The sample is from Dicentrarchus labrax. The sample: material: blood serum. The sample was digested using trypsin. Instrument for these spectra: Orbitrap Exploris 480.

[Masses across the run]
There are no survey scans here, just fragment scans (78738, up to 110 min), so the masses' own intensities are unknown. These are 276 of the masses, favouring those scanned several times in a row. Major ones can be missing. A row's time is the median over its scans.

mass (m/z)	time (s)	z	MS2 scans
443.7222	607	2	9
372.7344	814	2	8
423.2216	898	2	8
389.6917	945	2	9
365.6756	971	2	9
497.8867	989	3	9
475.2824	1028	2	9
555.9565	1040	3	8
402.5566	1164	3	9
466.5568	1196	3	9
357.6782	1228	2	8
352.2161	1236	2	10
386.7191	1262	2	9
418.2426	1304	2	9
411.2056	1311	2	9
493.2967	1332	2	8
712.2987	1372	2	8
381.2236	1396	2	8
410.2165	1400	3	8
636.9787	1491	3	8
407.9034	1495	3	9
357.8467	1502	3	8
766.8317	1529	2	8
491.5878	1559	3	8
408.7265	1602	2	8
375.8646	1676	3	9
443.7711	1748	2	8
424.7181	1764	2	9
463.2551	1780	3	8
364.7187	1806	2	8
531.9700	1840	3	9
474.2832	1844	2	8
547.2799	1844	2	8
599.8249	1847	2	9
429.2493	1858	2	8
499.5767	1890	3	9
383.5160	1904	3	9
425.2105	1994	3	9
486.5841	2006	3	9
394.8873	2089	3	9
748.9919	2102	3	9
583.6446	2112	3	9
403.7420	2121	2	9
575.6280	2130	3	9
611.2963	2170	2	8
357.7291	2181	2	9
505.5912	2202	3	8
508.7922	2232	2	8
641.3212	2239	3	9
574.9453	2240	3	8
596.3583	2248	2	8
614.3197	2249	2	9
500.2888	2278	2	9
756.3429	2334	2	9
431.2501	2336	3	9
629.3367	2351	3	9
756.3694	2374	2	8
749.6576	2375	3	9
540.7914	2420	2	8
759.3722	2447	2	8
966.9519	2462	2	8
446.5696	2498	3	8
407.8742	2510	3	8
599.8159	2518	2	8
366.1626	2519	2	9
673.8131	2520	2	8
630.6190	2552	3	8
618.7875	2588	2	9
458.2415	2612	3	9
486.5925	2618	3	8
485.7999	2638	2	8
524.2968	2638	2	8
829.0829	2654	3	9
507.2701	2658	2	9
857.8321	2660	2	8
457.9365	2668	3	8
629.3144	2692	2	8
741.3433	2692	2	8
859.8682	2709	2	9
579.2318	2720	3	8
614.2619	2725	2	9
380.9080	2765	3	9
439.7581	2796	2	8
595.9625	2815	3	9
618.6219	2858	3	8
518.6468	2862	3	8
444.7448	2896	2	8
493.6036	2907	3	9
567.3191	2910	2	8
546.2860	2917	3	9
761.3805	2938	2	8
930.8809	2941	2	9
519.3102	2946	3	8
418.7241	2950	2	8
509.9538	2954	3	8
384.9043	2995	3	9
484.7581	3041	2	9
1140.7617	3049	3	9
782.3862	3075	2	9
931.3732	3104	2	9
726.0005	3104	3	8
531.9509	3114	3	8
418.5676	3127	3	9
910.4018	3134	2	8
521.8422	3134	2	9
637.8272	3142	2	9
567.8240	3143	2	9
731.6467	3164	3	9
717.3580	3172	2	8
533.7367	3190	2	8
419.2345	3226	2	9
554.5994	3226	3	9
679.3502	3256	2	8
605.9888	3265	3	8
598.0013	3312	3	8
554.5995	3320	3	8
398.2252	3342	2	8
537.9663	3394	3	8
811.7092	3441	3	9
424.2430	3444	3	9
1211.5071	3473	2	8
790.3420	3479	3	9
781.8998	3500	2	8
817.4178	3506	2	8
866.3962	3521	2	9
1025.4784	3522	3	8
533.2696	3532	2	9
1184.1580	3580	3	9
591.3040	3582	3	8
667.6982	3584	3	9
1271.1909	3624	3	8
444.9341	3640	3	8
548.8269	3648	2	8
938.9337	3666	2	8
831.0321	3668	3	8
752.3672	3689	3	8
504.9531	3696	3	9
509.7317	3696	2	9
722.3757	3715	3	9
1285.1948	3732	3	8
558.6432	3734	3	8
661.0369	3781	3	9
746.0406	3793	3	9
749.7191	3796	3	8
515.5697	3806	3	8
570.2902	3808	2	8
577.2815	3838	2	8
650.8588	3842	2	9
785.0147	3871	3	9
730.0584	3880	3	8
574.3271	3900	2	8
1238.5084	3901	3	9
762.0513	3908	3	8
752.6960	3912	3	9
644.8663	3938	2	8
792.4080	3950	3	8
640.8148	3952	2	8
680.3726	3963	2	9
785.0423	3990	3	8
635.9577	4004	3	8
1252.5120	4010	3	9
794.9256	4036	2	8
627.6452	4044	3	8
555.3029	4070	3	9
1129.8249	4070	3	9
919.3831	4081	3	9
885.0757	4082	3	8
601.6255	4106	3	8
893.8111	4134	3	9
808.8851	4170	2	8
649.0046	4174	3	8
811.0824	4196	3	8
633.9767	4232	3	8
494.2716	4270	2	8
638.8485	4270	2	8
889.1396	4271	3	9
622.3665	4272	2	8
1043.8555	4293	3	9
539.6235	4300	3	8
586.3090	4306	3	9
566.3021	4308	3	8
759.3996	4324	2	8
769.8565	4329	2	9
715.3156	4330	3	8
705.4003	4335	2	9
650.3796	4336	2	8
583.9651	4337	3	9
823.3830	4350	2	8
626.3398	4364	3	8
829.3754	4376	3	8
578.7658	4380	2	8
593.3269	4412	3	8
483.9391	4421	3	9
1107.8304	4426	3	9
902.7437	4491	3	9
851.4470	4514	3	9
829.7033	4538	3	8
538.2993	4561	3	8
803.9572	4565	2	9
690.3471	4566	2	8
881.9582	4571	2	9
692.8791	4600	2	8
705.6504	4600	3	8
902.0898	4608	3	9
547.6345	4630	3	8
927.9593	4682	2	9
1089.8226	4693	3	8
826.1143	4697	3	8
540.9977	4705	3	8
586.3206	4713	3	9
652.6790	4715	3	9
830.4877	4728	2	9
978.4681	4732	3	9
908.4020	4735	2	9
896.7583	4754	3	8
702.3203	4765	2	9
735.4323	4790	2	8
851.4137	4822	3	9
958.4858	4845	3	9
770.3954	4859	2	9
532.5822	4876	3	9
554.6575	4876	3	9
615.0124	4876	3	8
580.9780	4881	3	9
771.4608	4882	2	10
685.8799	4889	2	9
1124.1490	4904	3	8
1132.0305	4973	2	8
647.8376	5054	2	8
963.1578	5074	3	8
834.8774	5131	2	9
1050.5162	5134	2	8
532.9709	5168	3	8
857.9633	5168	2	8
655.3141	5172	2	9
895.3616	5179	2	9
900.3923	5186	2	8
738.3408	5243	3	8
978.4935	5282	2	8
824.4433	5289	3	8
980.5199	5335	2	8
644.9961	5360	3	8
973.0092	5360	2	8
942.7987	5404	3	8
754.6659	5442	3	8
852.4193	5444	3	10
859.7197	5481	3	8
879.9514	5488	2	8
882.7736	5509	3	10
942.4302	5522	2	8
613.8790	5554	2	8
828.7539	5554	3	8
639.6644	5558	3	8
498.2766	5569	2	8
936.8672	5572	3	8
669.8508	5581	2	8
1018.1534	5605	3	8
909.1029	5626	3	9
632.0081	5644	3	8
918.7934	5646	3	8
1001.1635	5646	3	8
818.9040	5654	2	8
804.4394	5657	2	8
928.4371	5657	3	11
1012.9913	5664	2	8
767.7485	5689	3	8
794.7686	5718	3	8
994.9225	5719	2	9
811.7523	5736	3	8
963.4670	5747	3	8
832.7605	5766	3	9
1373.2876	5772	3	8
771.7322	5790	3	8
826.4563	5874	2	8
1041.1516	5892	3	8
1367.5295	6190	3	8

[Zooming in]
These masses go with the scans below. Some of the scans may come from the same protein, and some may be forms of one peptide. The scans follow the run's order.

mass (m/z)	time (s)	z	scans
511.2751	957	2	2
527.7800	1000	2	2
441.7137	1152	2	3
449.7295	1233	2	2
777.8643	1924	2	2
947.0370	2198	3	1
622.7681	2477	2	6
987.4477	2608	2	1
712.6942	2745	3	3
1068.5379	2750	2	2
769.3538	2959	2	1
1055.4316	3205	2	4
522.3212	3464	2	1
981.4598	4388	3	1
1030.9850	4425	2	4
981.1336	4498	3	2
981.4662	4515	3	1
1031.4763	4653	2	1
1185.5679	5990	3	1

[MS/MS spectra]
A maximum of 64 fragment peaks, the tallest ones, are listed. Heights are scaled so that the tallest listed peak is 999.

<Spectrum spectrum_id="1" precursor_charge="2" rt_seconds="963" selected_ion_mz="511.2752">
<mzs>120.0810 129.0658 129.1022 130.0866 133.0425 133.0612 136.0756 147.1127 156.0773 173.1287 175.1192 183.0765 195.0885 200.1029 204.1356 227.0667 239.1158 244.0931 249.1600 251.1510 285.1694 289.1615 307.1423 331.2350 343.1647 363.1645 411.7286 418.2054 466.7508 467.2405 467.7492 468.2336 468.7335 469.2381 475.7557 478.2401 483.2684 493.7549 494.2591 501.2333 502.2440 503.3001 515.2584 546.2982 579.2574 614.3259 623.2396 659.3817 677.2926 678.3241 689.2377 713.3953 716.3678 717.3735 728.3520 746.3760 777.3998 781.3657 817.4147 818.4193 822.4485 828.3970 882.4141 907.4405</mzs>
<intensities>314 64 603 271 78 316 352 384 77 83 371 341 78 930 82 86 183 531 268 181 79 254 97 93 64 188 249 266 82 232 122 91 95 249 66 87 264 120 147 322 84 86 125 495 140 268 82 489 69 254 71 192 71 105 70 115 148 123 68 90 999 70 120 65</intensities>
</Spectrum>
Possible peptides:
#1 AQYLKENR 99%
From: chitinase (A0A8C4EXT0)
Peaks accounted for: 136.08 (imm(Y)), 175.12 (y1), 183.08 (b2-NH3), 200.10 (b2), 244.09 (EN internal), 289.16 (y2), 363.16 (b3), 411.73 (y6^2+), 418.21 (y3), 466.75 (y7-H2O^2+), 467.24 (y7-NH3^2+), 475.76 (y7^2+), 546.30 (y4), 659.38 (y5), 716.37 (b6-NH3), 822.45 (y6)

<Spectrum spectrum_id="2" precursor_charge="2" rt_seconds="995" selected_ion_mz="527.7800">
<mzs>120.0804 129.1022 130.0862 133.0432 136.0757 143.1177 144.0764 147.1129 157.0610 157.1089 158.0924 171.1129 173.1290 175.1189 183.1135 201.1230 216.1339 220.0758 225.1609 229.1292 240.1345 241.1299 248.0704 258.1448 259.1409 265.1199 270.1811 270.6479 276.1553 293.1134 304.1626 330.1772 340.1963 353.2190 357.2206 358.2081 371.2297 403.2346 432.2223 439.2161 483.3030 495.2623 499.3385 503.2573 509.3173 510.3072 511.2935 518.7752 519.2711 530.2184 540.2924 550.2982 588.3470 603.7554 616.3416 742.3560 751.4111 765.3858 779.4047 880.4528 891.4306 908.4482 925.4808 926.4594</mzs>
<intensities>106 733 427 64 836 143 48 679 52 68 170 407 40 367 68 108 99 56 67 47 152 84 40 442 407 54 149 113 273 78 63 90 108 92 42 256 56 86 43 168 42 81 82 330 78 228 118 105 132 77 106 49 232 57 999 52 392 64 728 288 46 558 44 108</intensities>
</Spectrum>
Possible peptides:
#1 RSSTALYEK 99%
From: Plasminogen (plg, A0A8C4EQB9)
Peaks accounted for: 129.10 (y1-H2O), 130.09 (y1-NH3), 136.08 (imm(Y)), 147.11 (y1), 258.14 (y2-H2O), 265.12 (YE-CO internal), 276.16 (y2), 293.11 (YE internal), 432.22 (b4), 439.22 (y3), 503.26 (b5), 518.78 (precursor-H2O^2+), 519.27 (precursor-NH3^2+), 588.35 (a6), 616.34 (b6), 751.41 (a7), 779.40 (b7), 880.45 (a8), 908.45 (b8)

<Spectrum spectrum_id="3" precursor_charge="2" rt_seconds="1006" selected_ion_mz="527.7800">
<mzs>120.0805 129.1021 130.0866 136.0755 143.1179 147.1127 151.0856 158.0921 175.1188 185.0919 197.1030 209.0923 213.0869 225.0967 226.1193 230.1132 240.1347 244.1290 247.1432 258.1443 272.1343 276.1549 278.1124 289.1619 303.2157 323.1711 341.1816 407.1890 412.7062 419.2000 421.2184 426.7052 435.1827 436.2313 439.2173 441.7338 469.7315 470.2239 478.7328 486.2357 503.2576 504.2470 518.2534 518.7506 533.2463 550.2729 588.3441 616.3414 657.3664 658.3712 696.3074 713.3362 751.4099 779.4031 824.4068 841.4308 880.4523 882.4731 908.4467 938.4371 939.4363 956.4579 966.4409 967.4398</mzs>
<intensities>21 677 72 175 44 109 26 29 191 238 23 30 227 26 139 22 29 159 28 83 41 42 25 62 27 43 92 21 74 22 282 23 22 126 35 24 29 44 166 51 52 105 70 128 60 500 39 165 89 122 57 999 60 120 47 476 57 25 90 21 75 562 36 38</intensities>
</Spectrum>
The same precursor as scan 2 and at about the same time. Shared peaks include scan 2's b5, b6, b7, b8, y1, y2 and y3.
Possible peptides:
#1 RSSTALYEK 90%
From: Plasminogen (plg, A0A8C4EQB9)
Peaks accounted for: 129.10 (y1-H2O), 130.09 (y1-NH3), 136.08 (imm(Y)), 147.11 (y1), 258.14 (y2-H2O), 276.15 (y2), 439.22 (y3), 486.24 (b5-NH3), 503.26 (b5), 588.34 (a6), 616.34 (b6), 751.41 (a7), 779.40 (b7), 880.45 (a8), 908.45 (b8)

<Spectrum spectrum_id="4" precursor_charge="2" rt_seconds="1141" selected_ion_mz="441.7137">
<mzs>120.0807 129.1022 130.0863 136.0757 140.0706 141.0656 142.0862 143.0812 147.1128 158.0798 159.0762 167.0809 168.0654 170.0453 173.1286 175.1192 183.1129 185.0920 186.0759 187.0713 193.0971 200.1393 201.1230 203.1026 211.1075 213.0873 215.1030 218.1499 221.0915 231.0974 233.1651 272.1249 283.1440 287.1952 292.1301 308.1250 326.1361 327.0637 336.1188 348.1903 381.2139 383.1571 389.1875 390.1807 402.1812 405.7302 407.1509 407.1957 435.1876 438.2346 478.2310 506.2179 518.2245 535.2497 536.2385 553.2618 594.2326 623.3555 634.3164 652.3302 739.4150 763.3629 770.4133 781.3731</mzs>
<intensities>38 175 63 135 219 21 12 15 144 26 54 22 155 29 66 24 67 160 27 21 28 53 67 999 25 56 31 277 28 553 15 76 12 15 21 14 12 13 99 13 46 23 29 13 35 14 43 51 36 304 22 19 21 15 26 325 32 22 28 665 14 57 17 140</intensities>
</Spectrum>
Possible peptides:
#1 TEVDGYAK 99%
From: Plasminogen (plg, A0A8C4EQB9)
Peaks accounted for: 129.10 (y1-H2O), 130.09 (y1-NH3), 136.08 (imm(Y)), 147.11 (y1), 193.10 (GY-CO internal), 200.14 (y2-H2O), 201.12 (y2-NH3), 203.10 (a2), 211.11 (y4-NH3^2+), 213.09 (b2-H2O), 215.10 (VD internal), 218.15 (y2), 221.09 (GY internal), 231.10 (b2), 272.12 (VDG internal), 292.13 (GYA internal), 336.12 (DGY internal), 381.21 (y3), 435.19 (VDGY internal), 438.23 (y4), 535.25 (y5-H2O), 536.24 (y5-NH3), 553.26 (y5), 634.32 (y6-H2O), 652.33 (y6), 763.36 (y7-H2O), 781.37 (y7)

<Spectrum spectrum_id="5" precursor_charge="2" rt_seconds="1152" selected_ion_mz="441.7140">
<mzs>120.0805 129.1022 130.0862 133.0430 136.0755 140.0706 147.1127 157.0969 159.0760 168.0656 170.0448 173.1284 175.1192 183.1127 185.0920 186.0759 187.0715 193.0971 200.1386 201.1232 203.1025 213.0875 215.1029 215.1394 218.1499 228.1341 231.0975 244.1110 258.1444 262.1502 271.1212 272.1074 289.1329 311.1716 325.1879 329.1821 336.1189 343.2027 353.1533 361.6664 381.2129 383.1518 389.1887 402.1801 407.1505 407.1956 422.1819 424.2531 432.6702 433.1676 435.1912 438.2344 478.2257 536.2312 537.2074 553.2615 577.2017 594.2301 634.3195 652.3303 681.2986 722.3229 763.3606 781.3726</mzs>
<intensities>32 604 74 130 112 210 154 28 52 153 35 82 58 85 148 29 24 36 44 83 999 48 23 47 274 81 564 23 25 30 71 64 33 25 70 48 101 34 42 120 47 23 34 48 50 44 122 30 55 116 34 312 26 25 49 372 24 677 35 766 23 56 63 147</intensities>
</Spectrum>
Same precursor as scan 4 and at about the same time. Shared peaks include that scan's b2, y1, y2, y3, y4, y5, y6 and y7.
Possible peptides:
#1 TEVDGYAK 99%
From: Plasminogen (plg, A0A8C4EQB9)
Peaks accounted for: 129.10 (y1-H2O), 130.09 (y1-NH3), 136.08 (imm(Y)), 147.11 (y1), 200.14 (y2-H2O), 201.12 (y2-NH3), 203.10 (a2), 213.09 (b2-H2O), 215.10 (VD internal), 218.15 (y2), 231.10 (b2), 336.12 (DGY internal), 381.21 (y3), 438.23 (y4), 536.23 (y5-NH3), 553.26 (y5), 634.32 (y6-H2O), 652.33 (y6), 763.36 (y7-H2O), 781.37 (y7)

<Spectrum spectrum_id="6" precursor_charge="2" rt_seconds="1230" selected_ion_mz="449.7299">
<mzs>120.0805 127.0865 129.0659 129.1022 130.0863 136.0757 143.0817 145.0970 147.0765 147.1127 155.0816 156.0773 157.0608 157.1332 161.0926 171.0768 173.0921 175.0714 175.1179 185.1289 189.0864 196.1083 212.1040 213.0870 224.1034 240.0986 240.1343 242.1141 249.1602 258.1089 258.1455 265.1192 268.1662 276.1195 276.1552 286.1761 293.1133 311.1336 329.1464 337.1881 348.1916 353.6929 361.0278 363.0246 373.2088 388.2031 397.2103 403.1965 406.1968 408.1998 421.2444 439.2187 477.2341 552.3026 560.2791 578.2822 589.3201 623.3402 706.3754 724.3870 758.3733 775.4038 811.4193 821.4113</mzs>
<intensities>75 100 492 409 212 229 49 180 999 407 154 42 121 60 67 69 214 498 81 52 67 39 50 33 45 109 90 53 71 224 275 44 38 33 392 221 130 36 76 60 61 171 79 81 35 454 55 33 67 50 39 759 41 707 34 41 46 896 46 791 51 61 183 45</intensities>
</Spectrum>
Compared with scan 2, this peptide measures about 156.10 Da lighter. Shared peaks include scan 2's y1, y2 and y3. Moved by the same mass: that scan's b4 to 276.12 (b3 here).
Possible peptides:
#1 SSTALYEK 99%
From: Plasminogen (plg, A0A8C4EQB9)
Peaks accounted for: 129.10 (y1-H2O), 130.09 (y1-NH3), 136.08 (imm(Y)), 145.10 (TA-CO internal), 147.08 (a2), 147.11 (y1), 155.08 (TA-H2O internal), 157.06 (b2-H2O), 157.13 (AL-CO internal), 161.09 (ST-CO internal), 171.08 (ST-H2O internal), 173.09 (TA internal), 175.07 (b2), 185.13 (AL internal), 189.09 (ST internal), 258.11 (b3-H2O), 258.15 (y2-H2O), 265.12 (YE-CO internal), 268.17 (TAL-H2O internal), 276.12 (b3), 276.16 (y2), 286.18 (TAL internal), 293.11 (YE internal), 329.15 (b4-H2O), 348.19 (ALY internal), 353.69 (y6-H2O^2+), 373.21 (STAL internal), 397.21 (y7-H2O^2+), 406.20 (LYE internal), 439.22 (y3), 477.23 (ALYE internal), 552.30 (y4), 623.34 (y5), 706.38 (y6-H2O), 724.39 (y6), 811.42 (y7)

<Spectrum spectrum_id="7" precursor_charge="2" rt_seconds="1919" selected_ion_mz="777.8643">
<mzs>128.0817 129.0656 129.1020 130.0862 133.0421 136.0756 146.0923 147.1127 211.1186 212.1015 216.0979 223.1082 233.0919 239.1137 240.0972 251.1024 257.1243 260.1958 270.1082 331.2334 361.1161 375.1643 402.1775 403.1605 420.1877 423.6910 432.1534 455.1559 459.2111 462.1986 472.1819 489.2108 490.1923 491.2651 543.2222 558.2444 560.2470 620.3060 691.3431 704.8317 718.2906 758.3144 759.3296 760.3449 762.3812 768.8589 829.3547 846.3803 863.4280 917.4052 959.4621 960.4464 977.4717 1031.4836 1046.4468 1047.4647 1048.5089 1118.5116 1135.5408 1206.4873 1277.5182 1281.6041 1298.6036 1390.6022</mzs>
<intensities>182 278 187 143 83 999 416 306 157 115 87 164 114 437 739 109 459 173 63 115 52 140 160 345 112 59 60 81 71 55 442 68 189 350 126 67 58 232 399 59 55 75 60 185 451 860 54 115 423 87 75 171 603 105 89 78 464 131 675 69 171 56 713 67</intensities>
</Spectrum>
Possible peptides:
#1 QQYSANTAAEC[Carbamidomethyl]AIK 99%
From: Plasminogen (plg, A0A8C4EQB9)
Peaks accounted for: 129.10 (y1-H2O), 130.09 (y1-NH3), 133.04 (imm(C(cam))), 136.08 (imm(Y)), 147.11 (y1), 216.10 (NT internal), 223.11 (YS-CO internal), 233.09 (YS-H2O internal), 239.11 (b2-H2O), 240.10 (b2-NH3), 251.10 (YS internal), 257.12 (b2), 260.20 (y2), 331.23 (y3), 361.12 (AEC[Carbamidomethyl] internal), 402.18 (b3-H2O), 403.16 (b3-NH3), 420.19 (b3), 432.15 (AAEC[Carbamidomethyl] internal), 489.21 (b4-H2O), 490.19 (b4-NH3), 491.27 (y4), 560.25 (b5-H2O), 620.31 (y5), 691.34 (y6), 704.83 (y13-H2O^2+), 762.38 (y7), 768.86 (precursor-H2O^2+), 846.38 (b8-H2O), 863.43 (y8), 917.41 (b9-H2O), 959.46 (y9-H2O), 960.45 (y9-NH3), 977.47 (y9), 1031.48 (y10-NH3), 1046.45 (b10-H2O), 1048.51 (y10), 1118.51 (y11-NH3), 1135.54 (y11), 1206.49 (b11-H2O), 1277.52 (b12-H2O), 1298.60 (y12), 1390.60 (b13-H2O)

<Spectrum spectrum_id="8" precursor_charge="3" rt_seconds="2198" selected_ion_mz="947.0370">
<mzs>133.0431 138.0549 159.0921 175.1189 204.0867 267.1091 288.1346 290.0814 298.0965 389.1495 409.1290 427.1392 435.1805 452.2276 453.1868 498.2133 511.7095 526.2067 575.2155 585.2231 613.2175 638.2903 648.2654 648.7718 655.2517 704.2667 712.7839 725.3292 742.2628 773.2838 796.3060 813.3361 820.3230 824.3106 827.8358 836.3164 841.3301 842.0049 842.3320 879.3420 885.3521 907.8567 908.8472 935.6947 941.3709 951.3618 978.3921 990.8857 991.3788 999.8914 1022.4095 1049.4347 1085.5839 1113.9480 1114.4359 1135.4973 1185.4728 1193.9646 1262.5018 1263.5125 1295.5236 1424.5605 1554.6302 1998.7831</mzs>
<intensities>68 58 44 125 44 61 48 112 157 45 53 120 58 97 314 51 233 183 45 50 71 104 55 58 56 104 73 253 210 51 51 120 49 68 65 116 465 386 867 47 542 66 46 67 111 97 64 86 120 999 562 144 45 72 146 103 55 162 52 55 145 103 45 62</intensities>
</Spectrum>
Possible peptides:
#1 WEHC[Carbamidomethyl]EVPSC[Carbamidomethyl]TEEC[Carbamidomethyl]IHC[Carbamidomethyl]SGENYR 99%
From: Plasminogen (plg, A0A8C4EQB9)
Peaks accounted for: 133.04 (imm(C(cam))), 159.09 (imm(W)), 175.12 (y1), 267.11 (EH internal), 288.13 (a2), 290.08 (C[Carbamidomethyl]E internal), 298.10 (HC[Carbamidomethyl] internal), 389.15 (C[Carbamidomethyl]EV internal), 409.13 (EHC[Carbamidomethyl]-H2O internal), 427.14 (EHC[Carbamidomethyl] internal), 435.18 (b3-H2O), 452.23 (y3), 453.19 (b3), 498.21 (IHC[Carbamidomethyl]S internal), 511.71 (y8^2+), 526.21 (HC[Carbamidomethyl]EV internal), 575.22 (PSC[Carbamidomethyl]TE internal), 585.22 (a4), 613.22 (b4), 638.29 (y5), 648.27 (y10^2+), 648.77 (y10^2+ isotope), 704.27 (y11-NH3^2+), 712.78 (y11^2+), 725.33 (y6), 742.26 (b5), 796.31 (y19^3+), 813.34 (a6), 827.84 (y13^2+), 841.33 (b6), 885.35 (y7), 907.86 (y14^2+), 941.37 (precursor-NH3^3+), 951.36 (y15^2+), 990.89 (y16-H2O^2+), 991.38 (y16-NH3^2+), 999.89 (y16^2+), 1022.41 (y8), 1049.43 (y17^2+), 1113.95 (y18^2+), 1135.50 (y9), 1193.96 (y19^2+), 1262.50 (y20^2+), 1295.52 (y10), 1424.56 (y11), 1998.78 (y16)

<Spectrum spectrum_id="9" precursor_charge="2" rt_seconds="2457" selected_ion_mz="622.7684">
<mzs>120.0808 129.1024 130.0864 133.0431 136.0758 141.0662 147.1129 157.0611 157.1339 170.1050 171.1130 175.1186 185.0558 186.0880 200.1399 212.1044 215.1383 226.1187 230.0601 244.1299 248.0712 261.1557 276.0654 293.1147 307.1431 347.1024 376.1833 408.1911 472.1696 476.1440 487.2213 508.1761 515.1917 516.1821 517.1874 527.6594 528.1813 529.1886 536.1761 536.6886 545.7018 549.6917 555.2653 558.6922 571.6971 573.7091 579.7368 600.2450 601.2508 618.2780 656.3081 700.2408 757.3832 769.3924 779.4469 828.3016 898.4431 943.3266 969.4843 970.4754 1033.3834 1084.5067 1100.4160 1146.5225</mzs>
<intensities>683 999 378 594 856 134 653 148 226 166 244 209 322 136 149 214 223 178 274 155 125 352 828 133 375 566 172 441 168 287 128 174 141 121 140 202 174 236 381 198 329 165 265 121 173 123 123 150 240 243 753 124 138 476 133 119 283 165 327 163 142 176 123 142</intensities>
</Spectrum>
Possible peptides:
#1 C[Carbamidomethyl]DAEITFTC[Carbamidomethyl]K 99%
From: Plasminogen (plg, A0A8C4EQB9)
Peaks accounted for: 120.08 (imm(F)), 129.10 (y1-H2O), 130.09 (y1-NH3), 133.04 (a1), 147.11 (y1), 215.14 (IT internal), 248.07 (a2), 276.07 (b2), 307.14 (y2), 347.10 (b3), 408.19 (y3), 476.14 (b4), 555.27 (y4), 656.31 (y5), 769.39 (y6), 898.44 (y7), 969.48 (y8), 1084.51 (y9)

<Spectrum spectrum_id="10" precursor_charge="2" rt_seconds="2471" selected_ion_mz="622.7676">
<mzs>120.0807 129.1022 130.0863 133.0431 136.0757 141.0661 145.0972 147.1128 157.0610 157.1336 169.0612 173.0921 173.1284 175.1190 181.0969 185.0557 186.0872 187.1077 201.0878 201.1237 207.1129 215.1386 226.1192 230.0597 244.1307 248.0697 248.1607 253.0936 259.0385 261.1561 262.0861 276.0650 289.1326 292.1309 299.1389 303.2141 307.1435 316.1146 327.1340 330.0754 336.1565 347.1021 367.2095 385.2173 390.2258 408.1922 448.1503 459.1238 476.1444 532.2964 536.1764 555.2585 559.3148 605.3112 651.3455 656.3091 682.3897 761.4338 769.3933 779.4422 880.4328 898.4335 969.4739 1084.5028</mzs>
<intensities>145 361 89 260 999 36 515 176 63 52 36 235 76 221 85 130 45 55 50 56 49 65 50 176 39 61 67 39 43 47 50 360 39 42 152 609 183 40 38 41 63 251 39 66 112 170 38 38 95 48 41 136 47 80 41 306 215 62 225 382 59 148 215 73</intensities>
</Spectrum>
Same precursor as scan 9 and at about the same time. Shared peaks include scan 9's y2, y3, y4, y5, y6, y7, y8 and y9.
Possible peptides:
#1 C[Carbamidomethyl]DAEITFTC[Carbamidomethyl]K 99%
From: Plasminogen (plg, A0A8C4EQB9)
Peaks accounted for: 120.08 (imm(F)), 129.10 (y1-H2O), 130.09 (y1-NH3), 133.04 (a1), 147.11 (y1), 248.07 (a2), 276.07 (b2), 289.13 (y2-H2O), 307.14 (y2), 316.11 (DAE internal), 347.10 (b3), 408.19 (y3), 448.15 (a4), 476.14 (b4), 555.26 (y4), 656.31 (y5), 769.39 (y6), 898.43 (y7), 969.47 (y8), 1084.50 (y9)

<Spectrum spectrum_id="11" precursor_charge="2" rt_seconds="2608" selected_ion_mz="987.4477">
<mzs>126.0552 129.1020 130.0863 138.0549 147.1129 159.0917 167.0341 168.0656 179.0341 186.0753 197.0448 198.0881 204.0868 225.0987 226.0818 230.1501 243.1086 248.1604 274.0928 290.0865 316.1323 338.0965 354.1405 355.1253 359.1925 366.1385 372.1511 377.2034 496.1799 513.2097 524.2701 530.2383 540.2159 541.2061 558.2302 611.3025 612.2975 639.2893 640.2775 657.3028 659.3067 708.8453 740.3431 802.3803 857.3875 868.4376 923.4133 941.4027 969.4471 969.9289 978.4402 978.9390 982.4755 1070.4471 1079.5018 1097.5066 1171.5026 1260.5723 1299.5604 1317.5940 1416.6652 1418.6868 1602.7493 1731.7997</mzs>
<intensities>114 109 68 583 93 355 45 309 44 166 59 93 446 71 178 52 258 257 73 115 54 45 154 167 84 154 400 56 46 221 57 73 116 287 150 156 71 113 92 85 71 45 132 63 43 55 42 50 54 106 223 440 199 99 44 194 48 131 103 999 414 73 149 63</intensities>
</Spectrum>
Possible peptides:
#1 QNEWVGYDNKESFETK 99%
From: chitinase (A0A8C4EXT0)
Peaks accounted for: 129.10 (y1-H2O), 130.09 (y1-NH3), 147.11 (y1), 159.09 (imm(W)), 225.10 (b2-H2O), 226.08 (b2-NH3), 230.15 (y2-H2O), 243.11 (b2), 248.16 (y2), 354.14 (b3-H2O), 355.13 (b3-NH3), 359.19 (y3-H2O), 372.15 (b3), 377.20 (y3), 524.27 (y4), 530.24 (a4), 540.22 (b4-H2O), 541.21 (b4-NH3), 558.23 (b4), 611.30 (y5), 639.29 (b5-H2O), 640.28 (b5-NH3), 657.30 (b5), 659.31 (y11^2+), 740.34 (y6), 857.39 (y14-H2O^2+), 868.44 (y7), 923.41 (y15^2+), 978.44 (precursor-H2O^2+), 978.94 (precursor-NH3^2+), 982.48 (y8), 1079.50 (y9-H2O), 1097.51 (y9), 1260.57 (y10), 1317.59 (y11), 1416.67 (y12), 1602.75 (y13), 1731.80 (y14)

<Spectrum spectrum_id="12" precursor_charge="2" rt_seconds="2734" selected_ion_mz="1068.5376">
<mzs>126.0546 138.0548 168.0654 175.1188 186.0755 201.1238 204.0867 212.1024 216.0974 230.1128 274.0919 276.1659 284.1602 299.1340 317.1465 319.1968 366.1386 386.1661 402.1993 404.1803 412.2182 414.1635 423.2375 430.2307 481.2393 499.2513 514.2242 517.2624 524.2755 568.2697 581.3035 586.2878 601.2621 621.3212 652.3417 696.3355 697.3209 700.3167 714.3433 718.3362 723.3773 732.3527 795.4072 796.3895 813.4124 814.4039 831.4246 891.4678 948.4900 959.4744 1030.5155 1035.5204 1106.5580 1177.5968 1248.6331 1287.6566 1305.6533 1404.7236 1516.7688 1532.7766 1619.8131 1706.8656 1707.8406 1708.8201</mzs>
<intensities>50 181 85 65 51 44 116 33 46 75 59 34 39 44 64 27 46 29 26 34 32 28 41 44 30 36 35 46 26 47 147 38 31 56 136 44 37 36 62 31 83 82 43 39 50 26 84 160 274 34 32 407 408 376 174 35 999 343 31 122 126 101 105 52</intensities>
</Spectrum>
Possible peptides:
#1 LSTQSSQVGAAASGPAAAGTFTR 99%
From: chitinase (A0A8C4EXT0)
Peaks accounted for: 175.12 (y1), 201.12 (b2), 212.10 (TQ-H2O internal), 216.10 (QS internal), 230.11 (TQ internal), 276.17 (y2), 284.16 (b3-H2O), 299.13 (STQ-H2O internal), 317.15 (STQ internal), 402.20 (SSQV internal), 404.18 (STQS internal), 412.22 (b4-H2O), 423.24 (y3), 430.23 (b4), 499.25 (b5-H2O), 517.26 (b5), 581.30 (y5), 586.29 (b6-H2O), 652.34 (y6), 714.34 (b7-H2O), 723.38 (y7), 732.35 (b7), 813.41 (b8-H2O), 831.42 (b8), 891.47 (y9), 948.49 (y10), 959.47 (b10), 1030.52 (b11), 1035.52 (y11), 1106.56 (y12), 1177.60 (y13), 1248.63 (y14), 1305.65 (y15), 1404.72 (y16), 1532.78 (y17), 1619.81 (y18)

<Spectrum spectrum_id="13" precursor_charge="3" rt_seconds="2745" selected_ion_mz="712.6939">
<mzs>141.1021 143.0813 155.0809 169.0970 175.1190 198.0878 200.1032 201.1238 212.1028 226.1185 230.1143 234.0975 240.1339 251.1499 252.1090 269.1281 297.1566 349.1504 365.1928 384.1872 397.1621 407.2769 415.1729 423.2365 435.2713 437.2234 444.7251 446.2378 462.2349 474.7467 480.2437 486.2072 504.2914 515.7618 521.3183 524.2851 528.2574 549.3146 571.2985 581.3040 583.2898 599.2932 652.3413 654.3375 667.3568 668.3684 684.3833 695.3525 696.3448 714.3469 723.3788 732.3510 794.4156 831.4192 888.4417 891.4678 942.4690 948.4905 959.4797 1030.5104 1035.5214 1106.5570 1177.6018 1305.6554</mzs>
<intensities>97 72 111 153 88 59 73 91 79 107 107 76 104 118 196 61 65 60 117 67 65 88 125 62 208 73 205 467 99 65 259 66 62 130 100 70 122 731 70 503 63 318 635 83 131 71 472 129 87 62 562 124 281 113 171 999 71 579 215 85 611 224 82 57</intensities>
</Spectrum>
Same neutral mass as scan 12, in a different charge state and at about the same time. Recurring here: that scan's y6, y7, y9, y10, y11, y12, y13 and y15.
Possible peptides:
#1 LSTQSSQVGAAASGPAAAGTFTR 99%
From: chitinase (A0A8C4EXT0)
Peaks accounted for: 141.10 (PA-CO internal), 143.08 (AA internal), 155.08 (GP internal), 169.10 (PA internal), 175.12 (y1), 200.10 (GAA internal), 201.12 (b2), 212.10 (TQ-H2O internal), 226.12 (GPA internal), 230.11 (TQ internal), 240.13 (PAA internal), 297.16 (GPAA internal), 423.24 (y3), 446.24 (y9^2+), 474.75 (y10^2+), 524.29 (y4), 581.30 (y5), 652.34 (y6), 714.35 (b7-H2O), 723.38 (y7), 732.35 (b7), 794.42 (y8), 831.42 (b8), 888.44 (b9), 891.47 (y9), 948.49 (y10), 959.48 (b10), 1030.51 (b11), 1035.52 (y11), 1106.56 (y12), 1177.60 (y13), 1305.66 (y15)

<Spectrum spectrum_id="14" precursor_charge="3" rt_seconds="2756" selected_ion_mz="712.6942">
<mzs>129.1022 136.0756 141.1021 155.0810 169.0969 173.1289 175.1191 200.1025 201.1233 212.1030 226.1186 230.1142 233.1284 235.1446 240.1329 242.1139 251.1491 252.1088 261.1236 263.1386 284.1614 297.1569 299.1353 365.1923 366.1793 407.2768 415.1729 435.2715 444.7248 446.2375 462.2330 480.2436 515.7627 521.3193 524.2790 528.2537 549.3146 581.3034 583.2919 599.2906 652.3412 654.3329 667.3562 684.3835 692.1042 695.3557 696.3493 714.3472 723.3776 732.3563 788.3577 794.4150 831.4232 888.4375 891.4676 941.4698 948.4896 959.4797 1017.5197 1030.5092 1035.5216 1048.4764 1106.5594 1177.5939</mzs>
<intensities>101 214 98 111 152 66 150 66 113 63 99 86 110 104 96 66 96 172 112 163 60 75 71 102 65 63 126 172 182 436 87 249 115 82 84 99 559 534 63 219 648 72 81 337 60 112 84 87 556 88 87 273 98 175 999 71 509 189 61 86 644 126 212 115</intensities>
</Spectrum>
Same neutral mass as scan 12, at another charge and at about the same time. Recurring here: that scan's y5, y6, y7, y9, y10, y11, y12 and y13.
Possible peptides:
#1 LSTQSSQVGAAASGPAAAGTFTR 99%
From: chitinase (A0A8C4EXT0)
Peaks accounted for: 141.10 (PA-CO internal), 155.08 (GP internal), 169.10 (PA internal), 173.13 (a2), 175.12 (y1), 200.10 (GAA internal), 201.12 (b2), 212.10 (TQ-H2O internal), 226.12 (GPA internal), 230.11 (TQ internal), 240.13 (PAA internal), 242.11 (SGP internal), 284.16 (b3-H2O), 297.16 (GPAA internal), 446.24 (y9^2+), 524.28 (y4), 581.30 (y5), 652.34 (y6), 714.35 (b7-H2O), 723.38 (y7), 732.36 (b7), 794.42 (y8), 831.42 (b8), 888.44 (b9), 891.47 (y9), 941.47 (b10-H2O), 948.49 (y10), 959.48 (b10), 1017.52 (y11-H2O), 1030.51 (b11), 1035.52 (y11), 1106.56 (y12), 1177.59 (y13)

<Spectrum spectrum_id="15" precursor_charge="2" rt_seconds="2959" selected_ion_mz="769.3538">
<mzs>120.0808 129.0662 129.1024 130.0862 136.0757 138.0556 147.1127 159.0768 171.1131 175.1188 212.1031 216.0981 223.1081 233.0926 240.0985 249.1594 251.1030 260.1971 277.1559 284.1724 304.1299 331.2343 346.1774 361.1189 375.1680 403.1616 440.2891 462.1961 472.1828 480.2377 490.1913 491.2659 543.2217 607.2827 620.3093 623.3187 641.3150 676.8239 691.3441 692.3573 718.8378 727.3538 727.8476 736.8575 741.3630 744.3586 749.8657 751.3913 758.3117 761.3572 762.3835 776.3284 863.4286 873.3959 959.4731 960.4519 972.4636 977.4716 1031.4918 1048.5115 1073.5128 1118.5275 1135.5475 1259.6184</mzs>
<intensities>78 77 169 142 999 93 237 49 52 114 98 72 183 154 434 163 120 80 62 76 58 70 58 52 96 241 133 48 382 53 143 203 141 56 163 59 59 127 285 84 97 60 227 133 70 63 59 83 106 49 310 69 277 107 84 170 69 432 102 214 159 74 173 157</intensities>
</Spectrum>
Compared with scan 7, this peptide measures about 17.02 Da lighter. Recurring here: that scan's y4, y5, y6, y7, y8, y9, y10 and y11. Moved by the same mass: that scan's b2 to 240.10, b3 to 403.16.
Possible peptides:
#1 [Gln->pyro-Glu]-QQYSANTAAEC[Carbamidomethyl]AIK 99%
From: Plasminogen (plg, A0A8C4EQB9)
Peaks accounted for: 129.10 (y1-H2O), 130.09 (y1-NH3), 136.08 (imm(Y)), 147.11 (y1), 159.08 (SA internal), 212.10 (a2), 216.10 (NT internal), 223.11 (YS-CO internal), 233.09 (YS-H2O internal), 240.10 (b2), 251.10 (YS internal), 260.20 (y2), 331.23 (y3), 361.12 (AEC[Carbamidomethyl] internal), 375.17 (a3), 403.16 (b3), 462.20 (a4), 472.18 (b4-H2O), 480.24 (y9-H2O^2+), 490.19 (b4), 491.27 (y4), 543.22 (b5-H2O), 620.31 (y5), 691.34 (y6), 758.31 (b7-H2O), 762.38 (y7), 776.33 (b7), 863.43 (y8), 960.45 (y9-NH3), 977.47 (y9), 1031.49 (y10-NH3), 1048.51 (y10), 1135.55 (y11)

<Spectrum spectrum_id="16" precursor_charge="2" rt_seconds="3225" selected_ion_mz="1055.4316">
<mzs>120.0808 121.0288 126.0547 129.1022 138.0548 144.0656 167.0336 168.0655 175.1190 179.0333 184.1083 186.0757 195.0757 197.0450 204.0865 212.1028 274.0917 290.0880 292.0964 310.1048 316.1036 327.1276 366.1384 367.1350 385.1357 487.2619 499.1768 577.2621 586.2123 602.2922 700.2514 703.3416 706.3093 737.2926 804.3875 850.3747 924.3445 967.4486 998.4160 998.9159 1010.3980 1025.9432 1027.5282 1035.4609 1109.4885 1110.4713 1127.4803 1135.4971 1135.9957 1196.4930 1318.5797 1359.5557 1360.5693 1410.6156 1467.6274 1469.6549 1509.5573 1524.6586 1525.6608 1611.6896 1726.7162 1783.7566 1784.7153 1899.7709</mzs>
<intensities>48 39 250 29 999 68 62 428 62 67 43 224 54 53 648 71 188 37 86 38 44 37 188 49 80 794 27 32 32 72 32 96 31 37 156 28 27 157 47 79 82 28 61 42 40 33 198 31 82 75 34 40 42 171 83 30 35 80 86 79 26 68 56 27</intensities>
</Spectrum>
Possible peptides:
#1 NPDGDSGGPWC[Carbamidomethyl]YTTDPNTR 99%
From: Plasminogen (plg, A0A8C4EQB9)
Peaks accounted for: 175.12 (y1), 184.11 (a2), 195.08 (b2-NH3), 212.10 (b2), 310.10 (b3-NH3), 327.13 (b3), 366.14 (b4-H2O), 385.14 (PDGD internal), 487.26 (y4), 499.18 (b5), 586.21 (b6), 602.29 (y5), 700.25 (b8), 703.34 (y6), 804.39 (y7), 967.45 (y8), 998.42 (y18^2+), 998.92 (y18^2+ isotope), 1109.49 (y9-H2O), 1110.47 (y9-NH3), 1127.48 (y9), 1410.62 (y11), 1467.63 (y12), 1524.66 (y13), 1525.66 (y13 isotope), 1611.69 (y14), 1726.72 (y15), 1783.76 (y16)

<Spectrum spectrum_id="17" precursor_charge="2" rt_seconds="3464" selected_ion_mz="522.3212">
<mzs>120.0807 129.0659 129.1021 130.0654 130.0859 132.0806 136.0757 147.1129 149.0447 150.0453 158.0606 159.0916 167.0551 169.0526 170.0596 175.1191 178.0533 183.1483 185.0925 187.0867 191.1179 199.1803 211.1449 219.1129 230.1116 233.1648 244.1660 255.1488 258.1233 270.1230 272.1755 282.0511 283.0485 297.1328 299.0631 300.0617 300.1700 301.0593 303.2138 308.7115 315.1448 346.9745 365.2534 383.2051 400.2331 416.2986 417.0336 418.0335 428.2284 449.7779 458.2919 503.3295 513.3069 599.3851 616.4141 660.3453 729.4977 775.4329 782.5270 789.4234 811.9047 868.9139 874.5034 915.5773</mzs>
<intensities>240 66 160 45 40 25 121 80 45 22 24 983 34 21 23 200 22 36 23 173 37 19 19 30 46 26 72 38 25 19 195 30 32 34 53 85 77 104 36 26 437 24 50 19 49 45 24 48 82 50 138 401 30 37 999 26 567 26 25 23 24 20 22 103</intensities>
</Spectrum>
Possible peptides:
#1 GAWILSLKR 99%
From: Plasminogen (plg, A0A8C4EQB9)
Peaks accounted for: 129.07 (b2), 159.09 (imm(W)), 175.12 (y1), 258.12 (AW internal), 272.18 (WI-CO internal), 297.13 (b3-H2O), 300.17 (WI internal), 303.21 (y2), 308.71 (y5^2+), 315.14 (b3), 365.25 (y6^2+), 400.23 (a4), 416.30 (y3), 428.23 (b4), 449.78 (y7-NH3^2+), 458.29 (y7^2+), 503.33 (y4), 599.39 (y5-NH3), 616.41 (y5), 729.50 (y6), 915.58 (y7)

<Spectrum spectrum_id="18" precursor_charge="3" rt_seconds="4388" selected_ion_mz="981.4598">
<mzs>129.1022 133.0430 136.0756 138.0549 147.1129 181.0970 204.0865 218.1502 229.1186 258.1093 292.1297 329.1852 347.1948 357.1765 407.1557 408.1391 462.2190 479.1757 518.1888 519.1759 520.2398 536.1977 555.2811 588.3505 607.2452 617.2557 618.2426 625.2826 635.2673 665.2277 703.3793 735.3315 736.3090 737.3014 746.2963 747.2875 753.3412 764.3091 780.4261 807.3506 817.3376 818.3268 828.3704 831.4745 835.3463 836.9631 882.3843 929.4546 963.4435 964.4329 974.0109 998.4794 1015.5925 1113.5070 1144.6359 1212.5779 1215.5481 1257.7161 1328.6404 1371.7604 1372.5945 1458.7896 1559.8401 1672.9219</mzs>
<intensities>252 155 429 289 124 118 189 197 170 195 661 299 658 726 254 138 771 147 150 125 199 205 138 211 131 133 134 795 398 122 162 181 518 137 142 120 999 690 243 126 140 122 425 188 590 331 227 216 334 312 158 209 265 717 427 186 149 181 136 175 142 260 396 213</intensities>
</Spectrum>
Possible peptides:
#1 SSTALYEKNGYLLEC[Carbamidomethyl]VN[Deamidated]GIGTDYSGTK selected as M+1 65%
From: Plasminogen (plg, A0A8C4EQB9), if the peptide is right
Peaks accounted for: 129.10 (y1-H2O), 133.04 (imm(C(cam))), 136.08 (imm(Y)), 147.11 (y1), 258.11 (b3-H2O), 329.19 (GIGT internal), 555.28 (y5), 753.34 (y7-H2O), 828.37 (y8), 963.44 (b17-H2O^2+), 998.48 (y10), 1113.51 (y11), 1212.58 (y12), 1372.59 (y13)

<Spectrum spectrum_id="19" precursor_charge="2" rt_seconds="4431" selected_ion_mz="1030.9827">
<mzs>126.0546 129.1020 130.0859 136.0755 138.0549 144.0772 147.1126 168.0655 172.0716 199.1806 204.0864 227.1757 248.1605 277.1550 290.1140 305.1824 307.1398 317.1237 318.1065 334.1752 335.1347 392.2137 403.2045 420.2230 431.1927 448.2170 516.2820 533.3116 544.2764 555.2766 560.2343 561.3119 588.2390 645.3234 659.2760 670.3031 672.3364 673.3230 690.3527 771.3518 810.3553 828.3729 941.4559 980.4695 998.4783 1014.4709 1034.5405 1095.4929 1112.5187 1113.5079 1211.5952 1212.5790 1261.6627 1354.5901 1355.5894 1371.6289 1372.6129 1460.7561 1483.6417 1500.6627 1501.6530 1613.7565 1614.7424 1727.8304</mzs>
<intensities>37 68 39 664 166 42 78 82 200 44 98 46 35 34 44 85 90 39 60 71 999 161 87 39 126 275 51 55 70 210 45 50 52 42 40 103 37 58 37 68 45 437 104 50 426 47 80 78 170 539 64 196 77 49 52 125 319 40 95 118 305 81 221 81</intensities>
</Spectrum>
Possible peptides:
#1 NGYLLEC[Carbamidomethyl]VNGIGTDYSGTK 99%
From: Plasminogen (plg, A0A8C4EQB9)
Peaks accounted for: 129.10 (y1-H2O), 130.09 (y1-NH3), 136.08 (imm(Y)), 144.08 (a2), 147.11 (y1), 172.07 (b2), 199.18 (LL-CO internal), 227.18 (LL internal), 248.16 (y2), 277.16 (YL internal), 305.18 (y3), 307.14 (a3), 317.12 (b3-H2O), 318.11 (b3-NH3), 334.18 (GYL internal), 335.13 (b3), 392.21 (y4), 420.22 (a4), 431.19 (b4-NH3), 448.22 (b4), 544.28 (b5-NH3), 555.28 (y5), 670.30 (y6), 672.34 (b6-H2O), 673.32 (b6-NH3), 771.35 (y7), 810.36 (y8-H2O), 828.37 (y8), 941.46 (y9), 980.47 (y10-H2O), 998.48 (y10), 1095.49 (y11-NH3), 1112.52 (y11), 1211.60 (y12), 1354.59 (y13-NH3), 1355.59 (y13-NH3 isotope), 1371.63 (y13), 1483.64 (y14-NH3), 1500.66 (y14), 1613.76 (y15)

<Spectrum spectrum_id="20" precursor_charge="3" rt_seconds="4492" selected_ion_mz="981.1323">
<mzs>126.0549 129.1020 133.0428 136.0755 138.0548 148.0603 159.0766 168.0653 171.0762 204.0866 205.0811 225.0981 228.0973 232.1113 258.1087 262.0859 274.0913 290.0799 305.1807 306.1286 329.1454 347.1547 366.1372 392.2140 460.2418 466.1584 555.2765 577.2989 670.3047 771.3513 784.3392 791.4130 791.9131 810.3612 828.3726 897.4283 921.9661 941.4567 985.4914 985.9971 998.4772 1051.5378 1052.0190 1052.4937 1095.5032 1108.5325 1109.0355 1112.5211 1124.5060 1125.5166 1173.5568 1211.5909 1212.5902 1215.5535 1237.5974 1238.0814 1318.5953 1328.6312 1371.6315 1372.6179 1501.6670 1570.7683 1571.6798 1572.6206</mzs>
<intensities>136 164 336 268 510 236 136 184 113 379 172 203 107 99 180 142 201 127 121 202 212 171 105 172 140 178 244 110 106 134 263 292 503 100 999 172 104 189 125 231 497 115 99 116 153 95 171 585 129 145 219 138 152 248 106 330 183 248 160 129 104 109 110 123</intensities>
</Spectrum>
Against scan 19, this peptide measures about 880.42 Da heavier. The peaks in common include scan 19's y6, y7, y8, y9, y10, y11, y12 and y13. Moved by the same mass: scan 19's b2 to 1052.49 (b10 here), b3 to 1215.55 (b11 here), b4 to 1328.63 (b12 here).
Possible peptides:
#1 SSTALYEKN[Deamidated]GYLLEC[Carbamidomethyl]VNGIGTDYSGTK 85%
From: Plasminogen (plg, A0A8C4EQB9)
Peaks accounted for: 129.10 (y1-H2O), 133.04 (imm(C(cam))), 136.08 (imm(Y)), 159.08 (GT internal), 258.11 (b3-H2O), 262.09 (EC[Carbamidomethyl]-CO internal), 290.08 (EC[Carbamidomethyl] internal), 305.18 (y3), 329.15 (b4-H2O), 347.15 (b4), 392.21 (y4), 460.24 (b5), 555.28 (y5), 670.30 (y6), 771.35 (y7), 810.36 (y8-H2O), 828.37 (y8), 941.46 (y9), 998.48 (y10), 1052.49 (b10), 1112.52 (y11), 1211.59 (y12), 1212.59 (y12 isotope), 1215.55 (b11), 1328.63 (b12), 1371.63 (y13), 1570.77 (b14)

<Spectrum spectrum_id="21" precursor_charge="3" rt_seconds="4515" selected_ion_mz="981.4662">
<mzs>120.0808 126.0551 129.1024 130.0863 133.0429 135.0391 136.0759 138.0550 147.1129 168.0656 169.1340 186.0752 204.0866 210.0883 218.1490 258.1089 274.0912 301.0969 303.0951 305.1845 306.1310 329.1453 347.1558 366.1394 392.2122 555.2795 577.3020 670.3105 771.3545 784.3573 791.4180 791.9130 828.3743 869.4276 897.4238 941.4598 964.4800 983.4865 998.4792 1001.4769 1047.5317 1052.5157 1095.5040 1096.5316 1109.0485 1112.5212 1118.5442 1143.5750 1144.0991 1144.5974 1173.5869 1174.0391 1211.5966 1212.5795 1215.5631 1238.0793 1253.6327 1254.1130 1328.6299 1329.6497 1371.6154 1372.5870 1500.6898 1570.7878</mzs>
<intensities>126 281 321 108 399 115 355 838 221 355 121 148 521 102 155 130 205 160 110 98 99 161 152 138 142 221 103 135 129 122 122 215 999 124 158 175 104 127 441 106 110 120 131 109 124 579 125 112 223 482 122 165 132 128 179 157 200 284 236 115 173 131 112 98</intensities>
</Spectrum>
Possible peptides:
#1 SSTALYEKN[Deamidated]GYLLEC[Carbamidomethyl]VNGIGTDYSGTK selected as M+1 90%
From: Plasminogen (plg, A0A8C4EQB9)
Peaks accounted for: 129.10 (y1-H2O), 130.09 (y1-NH3), 133.04 (imm(C(cam))), 136.08 (imm(Y)), 147.11 (y1), 258.11 (b3-H2O), 305.18 (y3), 329.15 (b4-H2O), 347.16 (b4), 392.21 (y4), 555.28 (y5), 670.31 (y6), 771.35 (y7), 828.37 (y8), 941.46 (y9), 998.48 (y10), 1095.50 (y20^2+), 1112.52 (y11), 1211.60 (y12), 1215.56 (b11), 1328.63 (b12), 1371.62 (y13), 1500.69 (y14), 1570.79 (b14)

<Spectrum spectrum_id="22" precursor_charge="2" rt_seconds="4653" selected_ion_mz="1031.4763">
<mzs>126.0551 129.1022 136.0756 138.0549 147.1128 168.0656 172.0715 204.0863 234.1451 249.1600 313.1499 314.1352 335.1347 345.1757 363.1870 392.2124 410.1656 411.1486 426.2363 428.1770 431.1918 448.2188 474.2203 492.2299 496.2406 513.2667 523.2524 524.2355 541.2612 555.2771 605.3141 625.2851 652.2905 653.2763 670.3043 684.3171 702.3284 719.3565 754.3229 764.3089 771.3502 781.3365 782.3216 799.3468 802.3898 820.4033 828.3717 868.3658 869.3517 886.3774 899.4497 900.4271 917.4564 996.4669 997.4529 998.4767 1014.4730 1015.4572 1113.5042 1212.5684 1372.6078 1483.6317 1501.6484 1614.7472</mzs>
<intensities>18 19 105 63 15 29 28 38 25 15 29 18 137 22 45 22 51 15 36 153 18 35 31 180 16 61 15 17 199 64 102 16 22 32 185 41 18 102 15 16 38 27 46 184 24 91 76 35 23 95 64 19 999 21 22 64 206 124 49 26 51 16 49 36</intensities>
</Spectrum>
Against scan 19, this peptide measures about 0.99 Da heavier. The peaks in common include scan 19's b4, y1, y4, y5, y6, y7, y8 and y10. Shifted by that mass: that scan's y11 to 1113.50, y12 to 1212.57, y13 to 1372.61, y14 to 1501.65.
Possible peptides:
#1 NGYLLEC[Carbamidomethyl]VN[Deamidated]GIGTDYSGTK 99%
From: Plasminogen (plg, A0A8C4EQB9)
Peaks accounted for: 129.10 (y1-H2O), 136.08 (imm(Y)), 147.11 (y1), 172.07 (b2), 335.13 (b3), 392.21 (y4), 431.19 (b4-NH3), 448.22 (b4), 555.28 (y5), 652.29 (y6-H2O), 653.28 (y6-NH3), 670.30 (y6), 754.32 (y7-NH3), 771.35 (y7), 828.37 (y8), 998.48 (y10), 1113.50 (y11), 1212.57 (y12), 1372.61 (y13), 1483.63 (y14-H2O), 1501.65 (y14)

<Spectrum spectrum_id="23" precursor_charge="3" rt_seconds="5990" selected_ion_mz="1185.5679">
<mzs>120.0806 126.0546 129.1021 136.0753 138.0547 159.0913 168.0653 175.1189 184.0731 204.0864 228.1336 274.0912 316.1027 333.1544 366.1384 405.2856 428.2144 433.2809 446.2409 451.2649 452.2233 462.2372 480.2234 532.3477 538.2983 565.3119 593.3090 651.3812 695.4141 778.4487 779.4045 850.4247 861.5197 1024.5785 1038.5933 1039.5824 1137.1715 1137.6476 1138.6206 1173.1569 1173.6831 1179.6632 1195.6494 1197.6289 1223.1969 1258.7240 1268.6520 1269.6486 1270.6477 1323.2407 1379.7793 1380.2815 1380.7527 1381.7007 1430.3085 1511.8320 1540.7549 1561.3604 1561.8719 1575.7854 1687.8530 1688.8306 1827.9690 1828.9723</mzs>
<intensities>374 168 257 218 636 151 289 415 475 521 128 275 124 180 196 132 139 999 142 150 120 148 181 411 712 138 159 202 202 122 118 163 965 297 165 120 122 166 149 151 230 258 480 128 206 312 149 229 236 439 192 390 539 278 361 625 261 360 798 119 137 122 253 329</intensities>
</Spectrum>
Possible peptides:
#1 FGGAFIWALDLDDFNGQFC[Carbamidomethyl]GQGNYPLISYLR 99%
From: chitinase (A0A8C4EXT0)
Peaks accounted for: 120.08 (imm(F)), 136.08 (imm(Y)), 159.09 (imm(W)), 175.12 (y1), 333.15 (b4), 451.26 (y3), 480.22 (b5), 538.30 (y4), 565.31 (a6), 593.31 (b6), 651.38 (y5), 850.42 (b8), 861.52 (y7), 1024.58 (y8), 1138.62 (y9), 1195.65 (y10), 1540.75 (y13)

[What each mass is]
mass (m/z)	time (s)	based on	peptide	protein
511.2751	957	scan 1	AQYLKENR	chitinase (A0A8C4EXT0)
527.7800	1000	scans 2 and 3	RSSTALYEK	plg
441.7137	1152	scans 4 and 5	TEVDGYAK	plg
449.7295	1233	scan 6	SSTALYEK	plg
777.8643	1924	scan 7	QQYSANTAAEC[Carbamidomethyl]AIK	plg
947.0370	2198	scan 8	WEHC[Carbamidomethyl]EVPSC[Carbamidomethyl]TEEC[Carbamidomethyl]IHC[Carbamidomethyl]SGENYR	plg
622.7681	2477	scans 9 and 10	C[Carbamidomethyl]DAEITFTC[Carbamidomethyl]K	plg
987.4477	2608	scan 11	QNEWVGYDNKESFETK	chitinase (A0A8C4EXT0)
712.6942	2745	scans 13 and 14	LSTQSSQVGAAASGPAAAGTFTR	chitinase (A0A8C4EXT0)
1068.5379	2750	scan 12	LSTQSSQVGAAASGPAAAGTFTR	chitinase (A0A8C4EXT0)
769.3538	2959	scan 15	[Gln->pyro-Glu]-QQYSANTAAEC[Carbamidomethyl]AIK	plg
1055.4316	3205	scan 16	NPDGDSGGPWC[Carbamidomethyl]YTTDPNTR	plg
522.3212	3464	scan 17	GAWILSLKR	plg
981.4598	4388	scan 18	SSTALYEKNGYLLEC[Carbamidomethyl]VN[Deamidated]GIGTDYSGTK selected as M+1 (uncertain)	plg, if the peptide is right
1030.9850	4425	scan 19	NGYLLEC[Carbamidomethyl]VNGIGTDYSGTK	plg
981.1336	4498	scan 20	SSTALYEKN[Deamidated]GYLLEC[Carbamidomethyl]VNGIGTDYSGTK	plg
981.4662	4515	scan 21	SSTALYEKN[Deamidated]GYLLEC[Carbamidomethyl]VNGIGTDYSGTK selected as M+1	plg
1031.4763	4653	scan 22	NGYLLEC[Carbamidomethyl]VN[Deamidated]GIGTDYSGTK	plg
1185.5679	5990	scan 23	FGGAFIWALDLDDFNGQFC[Carbamidomethyl]GQGNYPLISYLR	chitinase (A0A8C4EXT0)

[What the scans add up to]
- Scans 1, 11, 12, 13, 14 and 23: 4 peptides of chitinase (A0A8C4EXT0). These scans cover residues 273-295, 328-343 and 345-383 of its 480 residues.
- Scans 2, 3, 4, 5, 6, 7, 8, 9, 10, 15, 16, 17, 19, 20, 21 and 22: 10 peptides of Plasminogen (plg, A0A8C4EQB9). These scans cover residues 16-23, 26-58, 84-111 and 150-190 of its 805 residues. Scan 18 may belong here too.